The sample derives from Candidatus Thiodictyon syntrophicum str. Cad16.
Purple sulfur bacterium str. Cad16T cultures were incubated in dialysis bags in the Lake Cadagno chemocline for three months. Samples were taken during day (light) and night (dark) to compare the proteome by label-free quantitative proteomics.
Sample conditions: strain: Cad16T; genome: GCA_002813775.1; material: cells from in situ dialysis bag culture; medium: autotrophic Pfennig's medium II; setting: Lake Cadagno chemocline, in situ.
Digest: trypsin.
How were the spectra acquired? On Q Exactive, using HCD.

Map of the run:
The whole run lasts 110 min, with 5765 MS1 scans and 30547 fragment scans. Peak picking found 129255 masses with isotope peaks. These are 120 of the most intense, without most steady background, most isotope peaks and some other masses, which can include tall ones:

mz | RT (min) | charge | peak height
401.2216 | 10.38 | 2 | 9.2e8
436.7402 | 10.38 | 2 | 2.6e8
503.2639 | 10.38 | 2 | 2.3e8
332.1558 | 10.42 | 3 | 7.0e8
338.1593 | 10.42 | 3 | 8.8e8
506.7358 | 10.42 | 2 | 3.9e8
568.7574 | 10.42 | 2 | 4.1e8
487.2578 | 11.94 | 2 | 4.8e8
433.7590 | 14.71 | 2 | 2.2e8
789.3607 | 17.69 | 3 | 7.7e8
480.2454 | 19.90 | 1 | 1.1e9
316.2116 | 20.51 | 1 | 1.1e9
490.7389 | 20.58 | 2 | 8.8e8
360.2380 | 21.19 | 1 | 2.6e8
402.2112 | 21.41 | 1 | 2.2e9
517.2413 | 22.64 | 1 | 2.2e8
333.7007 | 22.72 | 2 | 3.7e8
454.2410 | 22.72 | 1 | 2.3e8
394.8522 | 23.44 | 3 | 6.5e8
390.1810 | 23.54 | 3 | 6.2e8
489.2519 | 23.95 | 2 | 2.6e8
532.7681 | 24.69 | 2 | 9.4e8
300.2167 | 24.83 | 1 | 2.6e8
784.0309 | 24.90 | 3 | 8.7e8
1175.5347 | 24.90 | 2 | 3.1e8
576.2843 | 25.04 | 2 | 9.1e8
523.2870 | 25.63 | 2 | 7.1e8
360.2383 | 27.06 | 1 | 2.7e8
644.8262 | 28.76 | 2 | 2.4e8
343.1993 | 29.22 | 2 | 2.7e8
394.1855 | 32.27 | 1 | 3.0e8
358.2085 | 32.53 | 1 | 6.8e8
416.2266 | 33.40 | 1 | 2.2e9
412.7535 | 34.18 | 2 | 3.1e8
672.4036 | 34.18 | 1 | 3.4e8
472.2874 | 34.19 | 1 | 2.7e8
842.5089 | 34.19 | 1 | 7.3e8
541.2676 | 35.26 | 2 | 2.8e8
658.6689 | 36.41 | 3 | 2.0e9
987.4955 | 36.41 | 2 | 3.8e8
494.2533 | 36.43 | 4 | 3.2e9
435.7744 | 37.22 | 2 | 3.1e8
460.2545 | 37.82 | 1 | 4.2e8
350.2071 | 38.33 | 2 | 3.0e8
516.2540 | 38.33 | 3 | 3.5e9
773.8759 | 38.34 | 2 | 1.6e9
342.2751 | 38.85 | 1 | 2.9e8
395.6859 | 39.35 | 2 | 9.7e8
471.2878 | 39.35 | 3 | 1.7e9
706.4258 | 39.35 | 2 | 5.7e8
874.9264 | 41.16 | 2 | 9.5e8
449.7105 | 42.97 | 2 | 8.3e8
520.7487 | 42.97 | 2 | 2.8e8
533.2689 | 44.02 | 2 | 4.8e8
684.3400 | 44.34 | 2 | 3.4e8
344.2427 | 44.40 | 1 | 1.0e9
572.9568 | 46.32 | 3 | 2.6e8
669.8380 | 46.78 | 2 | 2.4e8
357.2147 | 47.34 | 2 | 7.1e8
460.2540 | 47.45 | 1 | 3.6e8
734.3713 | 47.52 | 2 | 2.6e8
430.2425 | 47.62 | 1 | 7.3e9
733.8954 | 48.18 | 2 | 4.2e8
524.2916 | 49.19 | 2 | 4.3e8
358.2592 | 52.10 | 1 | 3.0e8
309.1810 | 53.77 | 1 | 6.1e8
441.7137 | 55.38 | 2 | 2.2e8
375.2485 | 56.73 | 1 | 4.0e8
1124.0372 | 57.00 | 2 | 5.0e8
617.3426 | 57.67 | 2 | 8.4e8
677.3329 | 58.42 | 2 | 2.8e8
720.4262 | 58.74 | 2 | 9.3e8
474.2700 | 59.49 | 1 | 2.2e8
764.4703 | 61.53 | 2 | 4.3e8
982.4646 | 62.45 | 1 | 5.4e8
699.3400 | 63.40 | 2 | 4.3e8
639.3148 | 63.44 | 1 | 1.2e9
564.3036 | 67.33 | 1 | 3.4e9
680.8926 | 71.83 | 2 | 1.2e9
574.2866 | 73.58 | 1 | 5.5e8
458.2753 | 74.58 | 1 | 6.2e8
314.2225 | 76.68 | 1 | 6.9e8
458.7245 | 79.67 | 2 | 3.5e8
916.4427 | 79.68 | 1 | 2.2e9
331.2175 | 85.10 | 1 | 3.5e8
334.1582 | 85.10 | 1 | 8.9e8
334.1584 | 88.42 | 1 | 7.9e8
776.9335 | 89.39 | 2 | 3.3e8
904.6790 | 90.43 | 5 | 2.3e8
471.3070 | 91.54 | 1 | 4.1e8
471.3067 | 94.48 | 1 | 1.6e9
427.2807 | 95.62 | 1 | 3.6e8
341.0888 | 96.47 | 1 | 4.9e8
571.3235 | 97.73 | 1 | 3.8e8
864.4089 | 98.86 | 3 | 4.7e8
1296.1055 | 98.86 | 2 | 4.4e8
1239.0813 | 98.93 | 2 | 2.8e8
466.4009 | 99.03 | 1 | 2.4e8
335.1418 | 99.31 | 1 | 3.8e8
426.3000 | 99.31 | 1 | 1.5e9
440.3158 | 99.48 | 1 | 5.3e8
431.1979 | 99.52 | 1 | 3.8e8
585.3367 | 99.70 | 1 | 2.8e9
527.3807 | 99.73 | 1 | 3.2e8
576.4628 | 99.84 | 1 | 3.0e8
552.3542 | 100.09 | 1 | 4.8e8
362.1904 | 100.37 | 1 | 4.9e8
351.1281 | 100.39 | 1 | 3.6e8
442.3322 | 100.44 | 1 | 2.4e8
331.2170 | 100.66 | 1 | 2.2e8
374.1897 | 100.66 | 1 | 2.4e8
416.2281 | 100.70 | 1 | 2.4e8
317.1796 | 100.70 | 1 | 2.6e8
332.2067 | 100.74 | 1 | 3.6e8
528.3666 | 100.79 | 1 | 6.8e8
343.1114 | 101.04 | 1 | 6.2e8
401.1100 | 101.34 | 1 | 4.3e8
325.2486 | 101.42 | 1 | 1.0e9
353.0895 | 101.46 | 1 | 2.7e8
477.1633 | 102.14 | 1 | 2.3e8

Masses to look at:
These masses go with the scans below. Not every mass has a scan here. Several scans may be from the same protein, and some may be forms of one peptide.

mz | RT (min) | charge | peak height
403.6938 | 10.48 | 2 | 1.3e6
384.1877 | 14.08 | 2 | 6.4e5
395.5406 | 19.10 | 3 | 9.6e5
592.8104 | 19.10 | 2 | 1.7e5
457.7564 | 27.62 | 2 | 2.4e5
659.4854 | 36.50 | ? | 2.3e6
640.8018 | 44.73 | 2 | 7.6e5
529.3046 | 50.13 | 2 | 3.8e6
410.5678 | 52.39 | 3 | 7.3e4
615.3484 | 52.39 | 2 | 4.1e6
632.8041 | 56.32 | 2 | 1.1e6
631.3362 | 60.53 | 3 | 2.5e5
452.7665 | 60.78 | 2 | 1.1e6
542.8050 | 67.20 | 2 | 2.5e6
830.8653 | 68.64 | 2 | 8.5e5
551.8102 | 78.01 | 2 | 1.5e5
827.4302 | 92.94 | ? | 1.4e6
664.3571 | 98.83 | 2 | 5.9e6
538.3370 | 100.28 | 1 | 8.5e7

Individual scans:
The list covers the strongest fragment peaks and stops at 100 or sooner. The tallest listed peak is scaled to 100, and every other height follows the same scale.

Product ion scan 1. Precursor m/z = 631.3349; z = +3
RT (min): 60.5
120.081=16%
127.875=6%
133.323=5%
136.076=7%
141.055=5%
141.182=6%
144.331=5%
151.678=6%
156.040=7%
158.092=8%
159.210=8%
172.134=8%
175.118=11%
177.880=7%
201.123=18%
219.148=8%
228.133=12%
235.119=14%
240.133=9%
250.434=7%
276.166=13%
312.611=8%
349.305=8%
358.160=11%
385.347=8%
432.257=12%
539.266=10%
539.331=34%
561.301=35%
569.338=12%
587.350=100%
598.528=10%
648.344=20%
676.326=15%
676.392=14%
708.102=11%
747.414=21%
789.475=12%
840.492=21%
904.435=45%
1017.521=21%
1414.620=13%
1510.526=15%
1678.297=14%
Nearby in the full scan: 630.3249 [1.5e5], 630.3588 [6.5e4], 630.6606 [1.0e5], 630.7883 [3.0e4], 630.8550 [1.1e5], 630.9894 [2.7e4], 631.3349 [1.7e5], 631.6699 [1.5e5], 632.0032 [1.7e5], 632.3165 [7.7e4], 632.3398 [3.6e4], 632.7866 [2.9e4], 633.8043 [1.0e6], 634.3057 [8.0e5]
Fragment ions:
| m/z | ion |
|---|---|
| 175.118 | y1+ |
| 276.166 | y2+ |
| 432.257 | y4+ |
| 561.301 | y5+ |
| 676.326 | y6+ |
| 904.435 | y8+ |
| 1017.521 | y9+ |
| 235.119 | b2+ |
| 648.344 | b7+ |
| 747.414 | b8+ |
| 158.092 | y1-NH3+ |
| 228.133 | GVA internal |
| 358.160 | IDE internal |
Suggested sequence: HPGVASVVQIDIDEGVTR
Estimated confidence: almost certain
Competing matches: nothing close
Source protein: Polyamine aminopropyltransferase (speE, A0A2K8U6U7, Candidatus Thiodictyon)

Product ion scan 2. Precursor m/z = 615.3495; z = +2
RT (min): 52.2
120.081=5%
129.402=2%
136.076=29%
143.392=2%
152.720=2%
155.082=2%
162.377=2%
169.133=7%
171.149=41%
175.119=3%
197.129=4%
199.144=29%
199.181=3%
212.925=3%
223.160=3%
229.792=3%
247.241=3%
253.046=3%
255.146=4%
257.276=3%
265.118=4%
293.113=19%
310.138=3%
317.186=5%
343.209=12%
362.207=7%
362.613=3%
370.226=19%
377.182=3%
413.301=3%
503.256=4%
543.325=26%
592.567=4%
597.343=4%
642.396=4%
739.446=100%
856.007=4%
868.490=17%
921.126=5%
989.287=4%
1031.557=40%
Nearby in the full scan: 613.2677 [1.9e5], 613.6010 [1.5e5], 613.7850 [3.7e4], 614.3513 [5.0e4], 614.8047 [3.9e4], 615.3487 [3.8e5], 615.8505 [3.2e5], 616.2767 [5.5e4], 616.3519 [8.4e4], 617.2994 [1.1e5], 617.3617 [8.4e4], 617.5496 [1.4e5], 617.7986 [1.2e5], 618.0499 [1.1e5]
Fragment ions:
| m/z | ion |
|---|---|
| 175.119 | y1+ |
| 343.209 | y3+ |
| 543.325 | y5+ |
| 642.396 | y6+ |
| 739.446 | y7+ |
| 370.226 | y7++ |
| 868.490 | y8+ |
| 1031.557 | y9+ |
| 199.144 | b2+ |
| 362.207 | b3+ |
| 255.146 | y2-NH3+ |
| 171.149 | a2+ |
| 169.133 | PV-CO internal |
| 197.129 | PV internal |
| 265.118 | YE-CO internal |
| 293.113 | YE internal |
| 136.076 | imm Y |
Suggested sequence: VVYEPVSIAPR
Estimated confidence: almost certain
Competing matches: nothing close
Source protein: NADH-quinone oxidoreductase subunit C (nuoC, A0A2K8UDY9, Candidatus Thiodictyon)

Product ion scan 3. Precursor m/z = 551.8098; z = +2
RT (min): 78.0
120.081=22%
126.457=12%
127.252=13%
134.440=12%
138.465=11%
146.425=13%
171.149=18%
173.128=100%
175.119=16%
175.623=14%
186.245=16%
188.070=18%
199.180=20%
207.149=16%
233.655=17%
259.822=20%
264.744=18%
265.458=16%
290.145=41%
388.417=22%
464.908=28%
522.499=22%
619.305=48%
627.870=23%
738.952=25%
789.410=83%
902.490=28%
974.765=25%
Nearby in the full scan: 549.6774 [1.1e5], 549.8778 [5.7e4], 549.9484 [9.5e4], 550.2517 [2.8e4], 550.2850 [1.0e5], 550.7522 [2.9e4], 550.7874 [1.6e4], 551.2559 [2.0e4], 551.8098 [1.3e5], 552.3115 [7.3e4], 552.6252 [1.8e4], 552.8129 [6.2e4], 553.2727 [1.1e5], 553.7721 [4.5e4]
Fragment ions:
| m/z | ion |
|---|---|
| 175.119 | y1+ |
| 290.145 | y2+ |
| 619.305 | y5+ |
| 789.410 | y7+ |
| 902.490 | y8+ |
| 173.128 | a2+ |
Suggested sequence: SLLGLITDDR
Estimated confidence: almost certain
Competing matches: nothing close
Source protein: Transposase (THSYN_17010, A0A2K8UA78, Candidatus Thiodictyon)

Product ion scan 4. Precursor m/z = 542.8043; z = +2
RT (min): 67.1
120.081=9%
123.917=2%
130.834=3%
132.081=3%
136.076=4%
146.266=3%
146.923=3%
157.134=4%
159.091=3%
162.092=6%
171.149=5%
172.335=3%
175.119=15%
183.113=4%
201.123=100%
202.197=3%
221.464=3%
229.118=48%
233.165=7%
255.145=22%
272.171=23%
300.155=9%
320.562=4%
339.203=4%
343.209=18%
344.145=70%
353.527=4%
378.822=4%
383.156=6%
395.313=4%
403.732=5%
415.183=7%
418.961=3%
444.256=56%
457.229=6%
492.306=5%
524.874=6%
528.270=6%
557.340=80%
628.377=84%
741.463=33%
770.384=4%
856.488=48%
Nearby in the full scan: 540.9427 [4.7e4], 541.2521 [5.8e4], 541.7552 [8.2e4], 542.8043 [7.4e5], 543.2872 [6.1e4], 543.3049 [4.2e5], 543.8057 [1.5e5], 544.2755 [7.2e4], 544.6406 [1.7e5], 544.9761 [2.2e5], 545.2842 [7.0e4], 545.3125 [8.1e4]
Fragment ions:
| m/z | ion |
|---|---|
| 175.119 | y1+ |
| 272.171 | y2+ |
| 343.209 | y3+ |
| 444.256 | y4+ |
| 557.340 | y5+ |
| 628.377 | y6+ |
| 741.463 | y7+ |
| 856.488 | y8+ |
| 229.118 | b2+ |
| 344.145 | b3+ |
| 457.229 | b4+ |
| 528.270 | b5+ |
| 255.145 | y2-NH3+ |
| 201.123 | a2+ |
| 300.155 | DLA internal |
Suggested sequence: DLDLAITAPR
Estimated confidence: almost certain
Competing matches: nothing close
Source protein: NADH-quinone oxidoreductase subunit C (nuoC, A0A2K8UDY9, Candidatus Thiodictyon)

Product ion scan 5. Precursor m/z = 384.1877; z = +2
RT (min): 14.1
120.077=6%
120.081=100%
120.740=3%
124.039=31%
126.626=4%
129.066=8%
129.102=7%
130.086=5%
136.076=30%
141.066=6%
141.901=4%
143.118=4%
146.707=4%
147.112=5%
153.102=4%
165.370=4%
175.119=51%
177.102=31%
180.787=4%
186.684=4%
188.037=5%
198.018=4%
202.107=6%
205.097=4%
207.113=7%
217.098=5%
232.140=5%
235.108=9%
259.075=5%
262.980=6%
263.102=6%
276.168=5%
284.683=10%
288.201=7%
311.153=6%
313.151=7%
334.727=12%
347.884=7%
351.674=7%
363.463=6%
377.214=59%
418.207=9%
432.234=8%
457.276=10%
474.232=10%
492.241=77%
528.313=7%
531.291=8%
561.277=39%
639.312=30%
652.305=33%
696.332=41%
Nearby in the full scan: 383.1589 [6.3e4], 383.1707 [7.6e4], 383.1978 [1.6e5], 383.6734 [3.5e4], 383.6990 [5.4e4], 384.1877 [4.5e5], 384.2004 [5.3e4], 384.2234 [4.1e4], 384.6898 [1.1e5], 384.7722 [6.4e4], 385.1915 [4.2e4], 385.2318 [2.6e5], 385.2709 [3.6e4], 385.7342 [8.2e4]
Fragment ions:
| m/z | ion |
|---|---|
| 175.119 | y1+ |
| 276.168 | y2+ |
| 377.214 | y3+ |
| 492.241 | y4+ |
| 639.312 | y5+ |
| 696.332 | y6+ |
| 129.066 | b2+ |
| 474.232 | y4-H2O+ |
| 311.153 | y5-H2O++ |
| 177.102 | GF-CO internal |
| 205.097 | GF internal |
| 235.108 | FD-CO internal |
| 263.102 | FD internal |
| 120.081 | imm F |
Suggested sequence: AGFDTTR
Estimated confidence: almost certain
Competing matches: nothing close
Source protein: Polyamine aminopropyltransferase (speE, A0A2K8U6U7, Candidatus Thiodictyon)

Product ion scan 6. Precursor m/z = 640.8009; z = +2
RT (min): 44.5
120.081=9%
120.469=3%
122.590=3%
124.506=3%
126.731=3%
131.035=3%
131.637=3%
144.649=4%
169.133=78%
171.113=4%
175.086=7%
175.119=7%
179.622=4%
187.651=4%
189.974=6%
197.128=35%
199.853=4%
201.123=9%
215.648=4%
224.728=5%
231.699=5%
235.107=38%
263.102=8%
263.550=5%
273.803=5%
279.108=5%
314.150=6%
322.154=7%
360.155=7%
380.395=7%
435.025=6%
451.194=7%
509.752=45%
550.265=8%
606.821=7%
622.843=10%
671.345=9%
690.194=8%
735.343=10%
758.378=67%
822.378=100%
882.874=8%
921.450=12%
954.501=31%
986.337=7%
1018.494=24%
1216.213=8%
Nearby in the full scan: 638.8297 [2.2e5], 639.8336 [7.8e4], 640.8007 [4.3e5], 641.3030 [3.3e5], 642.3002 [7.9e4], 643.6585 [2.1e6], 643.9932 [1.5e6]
Fragment ions:
| m/z | ion |
|---|---|
| 175.119 | y1+ |
| 322.154 | y2+ |
| 451.194 | y3+ |
| 550.265 | y4+ |
| 735.343 | y6+ |
| 822.378 | y7+ |
| 921.450 | y8+ |
| 1018.494 | y9+ |
| 509.752 | y9++ |
| 263.102 | b2+ |
| 360.155 | b3+ |
| 671.345 | y6-CH4SO+ |
| 758.378 | y7-CH4SO+ |
| 954.501 | y9-CH4SO+ |
| 235.107 | a2+ |
| 169.133 | PV-CO internal |
| 197.128 | PV internal |
| 120.081 | imm F |
Suggested sequence: DFPVSGQVEM(+15.99)R
Estimated confidence: almost certain
Competing matches: nothing close
Source protein: NADH-quinone oxidoreductase subunit C (nuoC, A0A2K8UDY9, Candidatus Thiodictyon)

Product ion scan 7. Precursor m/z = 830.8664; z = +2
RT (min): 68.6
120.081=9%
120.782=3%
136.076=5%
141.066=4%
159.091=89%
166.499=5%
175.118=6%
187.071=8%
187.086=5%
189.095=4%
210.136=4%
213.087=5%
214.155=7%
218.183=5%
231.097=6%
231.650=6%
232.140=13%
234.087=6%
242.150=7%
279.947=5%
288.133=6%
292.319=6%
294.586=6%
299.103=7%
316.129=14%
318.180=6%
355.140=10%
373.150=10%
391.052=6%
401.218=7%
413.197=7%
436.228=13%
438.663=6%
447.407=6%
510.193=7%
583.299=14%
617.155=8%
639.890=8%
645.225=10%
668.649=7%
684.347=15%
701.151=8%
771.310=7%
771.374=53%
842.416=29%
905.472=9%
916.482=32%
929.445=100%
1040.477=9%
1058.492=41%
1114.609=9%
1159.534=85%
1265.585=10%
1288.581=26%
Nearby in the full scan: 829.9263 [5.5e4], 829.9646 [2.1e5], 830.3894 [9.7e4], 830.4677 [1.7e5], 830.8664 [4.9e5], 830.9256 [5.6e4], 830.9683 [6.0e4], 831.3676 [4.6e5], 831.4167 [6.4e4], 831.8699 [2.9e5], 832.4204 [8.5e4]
Fragment ions:
| m/z | ion |
|---|---|
| 175.118 | y1+ |
| 232.140 | y2+ |
| 436.228 | y4+ |
| 583.299 | y5+ |
| 684.347 | y6+ |
| 771.374 | y7+ |
| 842.416 | y8+ |
| 929.445 | y9+ |
| 1058.492 | y10+ |
| 1159.534 | y11+ |
| 1288.581 | y12+ |
| 187.071 | b2+ |
| 373.150 | b3+ |
| 413.197 | y8-NH3++ |
| 1040.477 | y10-H2O+ |
| 355.140 | b3-H2O+ |
| 213.087 | ET-H2O internal |
| 231.097 | ET internal |
| 288.133 | EW-CO internal |
| 316.129 | EW internal |
| 120.081 | imm F |
| 159.091 | imm W |
Suggested sequence: GEWETESASTFGFGR
Estimated confidence: almost certain
Competing matches: nothing close
Source protein: NADH-quinone oxidoreductase subunit C (nuoC, A0A2K8UDY9, Candidatus Thiodictyon)

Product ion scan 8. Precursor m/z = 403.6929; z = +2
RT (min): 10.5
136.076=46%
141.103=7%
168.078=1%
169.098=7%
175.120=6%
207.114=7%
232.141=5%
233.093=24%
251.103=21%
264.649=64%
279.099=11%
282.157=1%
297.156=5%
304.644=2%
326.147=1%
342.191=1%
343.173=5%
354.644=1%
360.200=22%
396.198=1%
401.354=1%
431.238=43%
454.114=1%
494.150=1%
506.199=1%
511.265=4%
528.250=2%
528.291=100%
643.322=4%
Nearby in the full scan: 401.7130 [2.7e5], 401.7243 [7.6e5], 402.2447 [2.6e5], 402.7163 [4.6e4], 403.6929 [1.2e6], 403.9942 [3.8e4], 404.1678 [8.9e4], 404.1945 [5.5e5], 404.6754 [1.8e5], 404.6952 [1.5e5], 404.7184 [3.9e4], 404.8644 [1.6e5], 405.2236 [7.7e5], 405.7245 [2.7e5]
Fragment ions:
| m/z | ion |
|---|---|
| 175.120 | y1+ |
| 232.141 | y2+ |
| 360.200 | y3+ |
| 431.238 | y4+ |
| 528.291 | y5+ |
| 264.649 | y5++ |
| 643.322 | y6+ |
| 279.099 | b2+ |
| 342.191 | y3-H2O+ |
| 343.173 | y3-NH3+ |
| 511.265 | y5-NH3+ |
| 251.103 | a2+ |
| 141.103 | PA-CO internal |
| 169.098 | PA internal |
| 297.156 | PAQ internal |
| 136.076 | imm Y |
Suggested sequence: YDPAQGR
Estimated confidence: almost certain
Competing matches: nothing close
Source protein: NADH-quinone oxidoreductase subunit C (nuoC, A0A2K8UDY9, Candidatus Thiodictyon)

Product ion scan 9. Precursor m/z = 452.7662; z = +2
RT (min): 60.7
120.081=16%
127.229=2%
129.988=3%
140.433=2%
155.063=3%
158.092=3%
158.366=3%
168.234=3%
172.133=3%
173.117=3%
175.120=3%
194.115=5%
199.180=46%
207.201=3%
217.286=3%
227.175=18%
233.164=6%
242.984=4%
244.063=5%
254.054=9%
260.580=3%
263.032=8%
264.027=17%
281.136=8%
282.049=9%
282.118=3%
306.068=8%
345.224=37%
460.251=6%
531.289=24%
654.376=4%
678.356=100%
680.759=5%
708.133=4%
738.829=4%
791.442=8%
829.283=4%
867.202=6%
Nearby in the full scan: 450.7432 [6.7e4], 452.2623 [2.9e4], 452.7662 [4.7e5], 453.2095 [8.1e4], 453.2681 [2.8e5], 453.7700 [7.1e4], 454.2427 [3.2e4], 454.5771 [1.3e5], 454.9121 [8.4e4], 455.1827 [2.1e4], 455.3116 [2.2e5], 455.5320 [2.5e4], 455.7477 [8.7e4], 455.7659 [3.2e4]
Fragment ions:
| m/z | ion |
|---|---|
| 175.120 | y1+ |
| 345.224 | y3+ |
| 460.251 | y4+ |
| 531.289 | y5+ |
| 678.356 | y6+ |
| 791.442 | y7+ |
| 227.175 | b2+ |
| 158.092 | y1-NH3+ |
| 199.180 | a2+ |
| 120.081 | imm F |
Suggested sequence: LLFADGIR
Estimated confidence: almost certain
Competing matches: nothing close
Source protein: Polyamine aminopropyltransferase (speE, A0A2K8U6U7, Candidatus Thiodictyon)

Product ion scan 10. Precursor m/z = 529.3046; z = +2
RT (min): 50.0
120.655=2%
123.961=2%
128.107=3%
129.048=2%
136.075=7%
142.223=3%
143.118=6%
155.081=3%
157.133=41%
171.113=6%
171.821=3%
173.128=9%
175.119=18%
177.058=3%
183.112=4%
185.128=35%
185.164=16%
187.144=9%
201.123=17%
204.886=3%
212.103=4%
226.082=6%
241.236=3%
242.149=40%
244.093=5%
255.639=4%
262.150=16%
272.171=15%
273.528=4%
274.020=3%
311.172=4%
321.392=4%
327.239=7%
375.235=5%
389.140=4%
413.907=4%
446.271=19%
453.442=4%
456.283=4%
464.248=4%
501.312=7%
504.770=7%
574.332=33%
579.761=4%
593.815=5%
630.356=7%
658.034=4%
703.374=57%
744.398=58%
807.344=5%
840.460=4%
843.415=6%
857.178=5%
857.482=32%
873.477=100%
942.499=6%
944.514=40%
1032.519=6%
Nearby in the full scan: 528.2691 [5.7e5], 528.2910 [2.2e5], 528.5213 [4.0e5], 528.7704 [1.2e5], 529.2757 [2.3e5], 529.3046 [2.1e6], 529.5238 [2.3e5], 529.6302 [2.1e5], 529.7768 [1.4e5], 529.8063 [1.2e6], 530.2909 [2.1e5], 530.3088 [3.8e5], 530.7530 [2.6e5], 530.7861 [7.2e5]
Fragment ions:
| m/z | ion |
|---|---|
| 175.119 | y1+ |
| 262.150 | y2+ |
| 375.235 | y3+ |
| 446.271 | y4+ |
| 574.332 | y5+ |
| 703.374 | y6+ |
| 873.477 | y8+ |
| 944.514 | y9+ |
| 185.128 | b2+ |
| 242.149 | b3+ |
| 464.248 | y9-NH3++ |
| 157.133 | a2+ |
| 143.118 | GL-CO internal |
| 171.113 | GL internal |
| 173.128 | LS-CO internal |
| 183.112 | LS-H2O internal |
| 201.123 | LS internal |
Suggested sequence: LAGLEQALSR
Estimated confidence: almost certain
Competing matches: nothing close
Source protein: NADH-quinone oxidoreductase subunit C (nuoC, A0A2K8UDY9, Candidatus Thiodictyon)

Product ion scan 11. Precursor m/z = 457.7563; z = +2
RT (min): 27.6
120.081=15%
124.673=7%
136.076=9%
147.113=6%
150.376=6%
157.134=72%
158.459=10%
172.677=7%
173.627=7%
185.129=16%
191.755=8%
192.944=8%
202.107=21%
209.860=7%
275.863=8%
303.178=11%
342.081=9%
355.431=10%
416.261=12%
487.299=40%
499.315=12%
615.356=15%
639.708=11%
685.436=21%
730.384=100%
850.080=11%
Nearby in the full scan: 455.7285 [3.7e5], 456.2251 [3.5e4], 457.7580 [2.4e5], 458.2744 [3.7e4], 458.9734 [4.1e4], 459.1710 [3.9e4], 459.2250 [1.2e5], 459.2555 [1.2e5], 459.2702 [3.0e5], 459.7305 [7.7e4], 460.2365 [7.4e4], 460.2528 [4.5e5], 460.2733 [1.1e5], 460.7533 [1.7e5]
Fragment ions:
| m/z | ion |
|---|---|
| 303.178 | y3+ |
| 416.261 | y4+ |
| 487.299 | y5+ |
| 615.356 | y6+ |
| 730.384 | y7+ |
| 185.129 | b2+ |
| 157.134 | a2+ |
Suggested sequence: AIDQALAGR
Estimated confidence: almost certain
Competing matches: nothing close
Source protein: Uncharacterized protein (THSYN_06175, A0A2K8U4U9, Candidatus Thiodictyon)

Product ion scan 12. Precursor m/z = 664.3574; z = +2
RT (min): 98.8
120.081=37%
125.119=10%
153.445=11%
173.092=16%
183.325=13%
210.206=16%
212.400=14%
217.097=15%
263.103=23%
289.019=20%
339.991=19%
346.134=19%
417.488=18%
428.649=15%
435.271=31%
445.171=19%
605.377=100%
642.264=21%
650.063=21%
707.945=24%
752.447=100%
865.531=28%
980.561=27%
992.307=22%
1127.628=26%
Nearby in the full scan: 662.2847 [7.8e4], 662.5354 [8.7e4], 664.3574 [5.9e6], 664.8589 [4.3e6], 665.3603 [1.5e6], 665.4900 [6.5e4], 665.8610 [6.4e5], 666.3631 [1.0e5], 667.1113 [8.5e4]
Fragment ions:
| m/z | ion |
|---|---|
| 435.271 | y3+ |
| 605.377 | y5+ |
| 752.447 | y6+ |
| 865.531 | y7+ |
| 980.561 | y8+ |
| 1127.628 | y9+ |
| 445.171 | b4-H2O+ |
| 173.092 | a2+ |
| 263.103 | FD internal |
| 120.081 | imm F |
Suggested sequence: EAFDLFGILFR
Estimated confidence: almost certain
Competing matches: nothing close
Source protein: NADH-quinone oxidoreductase subunit C (nuoC, A0A2K8UDY9, Candidatus Thiodictyon)

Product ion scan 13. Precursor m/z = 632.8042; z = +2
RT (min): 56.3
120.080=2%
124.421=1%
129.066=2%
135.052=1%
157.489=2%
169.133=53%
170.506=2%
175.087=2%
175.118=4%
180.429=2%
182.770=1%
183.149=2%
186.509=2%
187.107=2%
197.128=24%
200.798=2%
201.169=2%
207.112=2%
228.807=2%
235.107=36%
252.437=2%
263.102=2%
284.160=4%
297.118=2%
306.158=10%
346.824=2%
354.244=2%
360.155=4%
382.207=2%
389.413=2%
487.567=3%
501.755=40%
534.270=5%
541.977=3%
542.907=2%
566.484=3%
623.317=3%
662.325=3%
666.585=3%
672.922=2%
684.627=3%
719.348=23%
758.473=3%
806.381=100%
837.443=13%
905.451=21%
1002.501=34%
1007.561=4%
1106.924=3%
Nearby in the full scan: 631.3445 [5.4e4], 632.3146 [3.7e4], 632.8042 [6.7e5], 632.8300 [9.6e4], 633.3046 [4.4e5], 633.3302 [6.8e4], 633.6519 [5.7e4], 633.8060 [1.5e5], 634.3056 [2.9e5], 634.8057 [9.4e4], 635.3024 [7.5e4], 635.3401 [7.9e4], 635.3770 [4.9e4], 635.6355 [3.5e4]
Against scan 6, this peptide measures about 15.99 Da lighter. The peaks in common include that scan's b2+, b3+ and y1+. Moved by the same mass: that scan's y2+ to 306.158, y4+ to 534.270, y6+ to 719.348, y7+ to 806.381, y8+ to 905.451.
Fragment ions:
| m/z | ion |
|---|---|
| 175.118 | y1+ |
| 306.158 | y2+ |
| 534.270 | y4+ |
| 662.325 | y5+ |
| 719.348 | y6+ |
| 806.381 | y7+ |
| 905.451 | y8+ |
| 1002.501 | y9+ |
| 501.755 | y9++ |
| 263.102 | b2+ |
| 360.155 | b3+ |
| 235.107 | a2+ |
| 169.133 | PV-CO internal |
| 187.107 | VS internal |
| 197.128 | PV internal |
| 284.160 | PVS internal |
| 120.080 | imm F |
Suggested sequence: DFPVSGQVEMR
Estimated confidence: almost certain
Competing matches: nothing close
Source protein: NADH-quinone oxidoreductase subunit C (nuoC, A0A2K8UDY9, Candidatus Thiodictyon)

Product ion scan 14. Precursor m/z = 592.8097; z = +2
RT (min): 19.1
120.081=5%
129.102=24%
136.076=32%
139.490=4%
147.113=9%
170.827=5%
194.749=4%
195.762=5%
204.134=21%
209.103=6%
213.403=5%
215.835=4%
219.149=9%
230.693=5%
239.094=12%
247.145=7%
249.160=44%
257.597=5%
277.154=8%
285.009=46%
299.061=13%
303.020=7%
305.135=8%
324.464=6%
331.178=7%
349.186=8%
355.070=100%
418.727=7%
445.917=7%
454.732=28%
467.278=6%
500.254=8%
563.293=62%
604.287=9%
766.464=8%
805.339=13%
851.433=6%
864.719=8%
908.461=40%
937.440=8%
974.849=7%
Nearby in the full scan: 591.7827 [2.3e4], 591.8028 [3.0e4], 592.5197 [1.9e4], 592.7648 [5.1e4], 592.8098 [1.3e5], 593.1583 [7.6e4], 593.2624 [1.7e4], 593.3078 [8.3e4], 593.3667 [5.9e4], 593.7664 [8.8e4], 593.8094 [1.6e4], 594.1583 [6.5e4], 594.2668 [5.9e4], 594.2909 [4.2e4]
Fragment ions:
| m/z | ion |
|---|---|
| 147.113 | y1+ |
| 204.134 | y2+ |
| 851.433 | y9+ |
| 908.461 | y10+ |
| 454.732 | y10++ |
| 277.154 | b2+ |
| 129.102 | y1-H2O+ |
| 249.160 | a2+ |
| 136.076 | imm Y |
Suggested sequence: YLGPDHAGAVGK
Estimated confidence: highly likely
Competing matches: nothing close
Source protein: NADH-quinone oxidoreductase subunit C (nuoC, A0A2K8UDY9, Candidatus Thiodictyon)

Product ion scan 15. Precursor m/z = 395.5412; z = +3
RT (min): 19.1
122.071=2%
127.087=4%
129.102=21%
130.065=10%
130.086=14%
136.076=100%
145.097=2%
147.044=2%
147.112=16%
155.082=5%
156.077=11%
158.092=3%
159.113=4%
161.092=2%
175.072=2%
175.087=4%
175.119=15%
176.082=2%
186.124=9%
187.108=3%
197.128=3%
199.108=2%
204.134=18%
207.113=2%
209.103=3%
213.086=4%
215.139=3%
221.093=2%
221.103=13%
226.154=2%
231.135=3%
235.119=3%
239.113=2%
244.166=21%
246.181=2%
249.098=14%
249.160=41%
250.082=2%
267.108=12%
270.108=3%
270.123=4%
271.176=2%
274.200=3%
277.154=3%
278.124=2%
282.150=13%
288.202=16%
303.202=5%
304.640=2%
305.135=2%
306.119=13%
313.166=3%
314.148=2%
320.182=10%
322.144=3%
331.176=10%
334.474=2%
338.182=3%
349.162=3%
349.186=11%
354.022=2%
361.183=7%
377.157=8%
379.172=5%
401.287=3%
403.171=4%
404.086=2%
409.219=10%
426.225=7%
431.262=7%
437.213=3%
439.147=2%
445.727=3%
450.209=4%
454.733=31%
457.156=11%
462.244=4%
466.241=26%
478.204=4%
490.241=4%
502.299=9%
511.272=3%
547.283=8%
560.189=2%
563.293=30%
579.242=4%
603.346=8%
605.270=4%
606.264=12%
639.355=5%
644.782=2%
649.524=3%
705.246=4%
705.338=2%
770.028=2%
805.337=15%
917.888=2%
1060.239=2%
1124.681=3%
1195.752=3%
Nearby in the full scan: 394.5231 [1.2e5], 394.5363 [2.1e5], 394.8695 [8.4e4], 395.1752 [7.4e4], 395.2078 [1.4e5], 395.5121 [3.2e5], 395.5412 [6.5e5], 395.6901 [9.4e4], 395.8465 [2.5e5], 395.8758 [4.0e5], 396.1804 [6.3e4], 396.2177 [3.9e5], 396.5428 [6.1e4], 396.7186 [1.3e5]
Same neutral mass as scan 14, in a different charge state and at about the same time. The peaks in common include scan 14's b2+, y1+, y2+ and y10++.
Fragment ions:
| m/z | ion |
|---|---|
| 147.112 | y1+ |
| 204.134 | y2+ |
| 303.202 | y3+ |
| 431.262 | y5+ |
| 502.299 | y6+ |
| 639.355 | y7+ |
| 320.182 | y7++ |
| 426.225 | y9++ |
| 454.733 | y10++ |
| 511.272 | y11++ |
| 277.154 | b2+ |
| 129.102 | y1-H2O+ |
| 130.086 | y1-NH3+ |
| 186.124 | y2-H2O+ |
| 187.108 | y2-NH3+ |
| 445.727 | y10-H2O++ |
| 249.160 | a2+ |
| 270.108 | GPD internal |
| 478.204 | PDHAG internal |
| 136.076 | imm Y |
Suggested sequence: YLGPDHAGAVGK
Estimated confidence: almost certain
Competing matches: nothing close
Source protein: NADH-quinone oxidoreductase subunit C (nuoC, A0A2K8UDY9, Candidatus Thiodictyon)

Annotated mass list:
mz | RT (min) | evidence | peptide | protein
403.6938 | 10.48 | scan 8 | YDPAQGR | nuoC
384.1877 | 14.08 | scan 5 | AGFDTTR | speE
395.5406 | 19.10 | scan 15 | YLGPDHAGAVGK | nuoC
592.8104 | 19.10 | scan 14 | YLGPDHAGAVGK | nuoC
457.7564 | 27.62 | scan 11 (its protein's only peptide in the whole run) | AIDQALAGR | Uncharacterized protein (A0A2K8U4U9) (rests on one peptide)
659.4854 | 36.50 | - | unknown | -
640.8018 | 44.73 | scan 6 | DFPVSGQVEM(+15.99)R | nuoC
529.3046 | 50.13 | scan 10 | LAGLEQALSR | nuoC
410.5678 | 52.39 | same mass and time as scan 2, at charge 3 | VVYEPVSIAPR | nuoC
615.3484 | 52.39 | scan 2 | VVYEPVSIAPR | nuoC
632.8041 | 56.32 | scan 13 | DFPVSGQVEMR | nuoC
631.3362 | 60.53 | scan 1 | HPGVASVVQIDIDEGVTR | speE
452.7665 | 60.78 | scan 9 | LLFADGIR | speE
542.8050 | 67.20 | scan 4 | DLDLAITAPR | nuoC
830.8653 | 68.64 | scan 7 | GEWETESASTFGFGR | nuoC
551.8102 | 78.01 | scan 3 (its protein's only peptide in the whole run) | SLLGLITDDR | Transposase (A0A2K8UA78) (rests on one peptide)
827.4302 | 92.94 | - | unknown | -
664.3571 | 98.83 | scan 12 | EAFDLFGILFR | nuoC
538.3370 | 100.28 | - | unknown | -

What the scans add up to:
- Scans 1, 5 and 9: 3 peptides of Polyamine aminopropyltransferase (speE, A0A2K8U6U7, Candidatus Thiodictyon). These scans cover residues 100-117, 137-144 and 214-220 of its 288 residues.
- Scans 2, 4, 6, 7, 8, 10, 12, 13, 14 and 15: 8 peptides of NADH-quinone oxidoreductase subunit C (nuoC, A0A2K8UDY9, Candidatus Thiodictyon). These scans cover residues 12-21, 78-92, 97-106, 153-163, 185-213 and 226-237 of its 239 residues.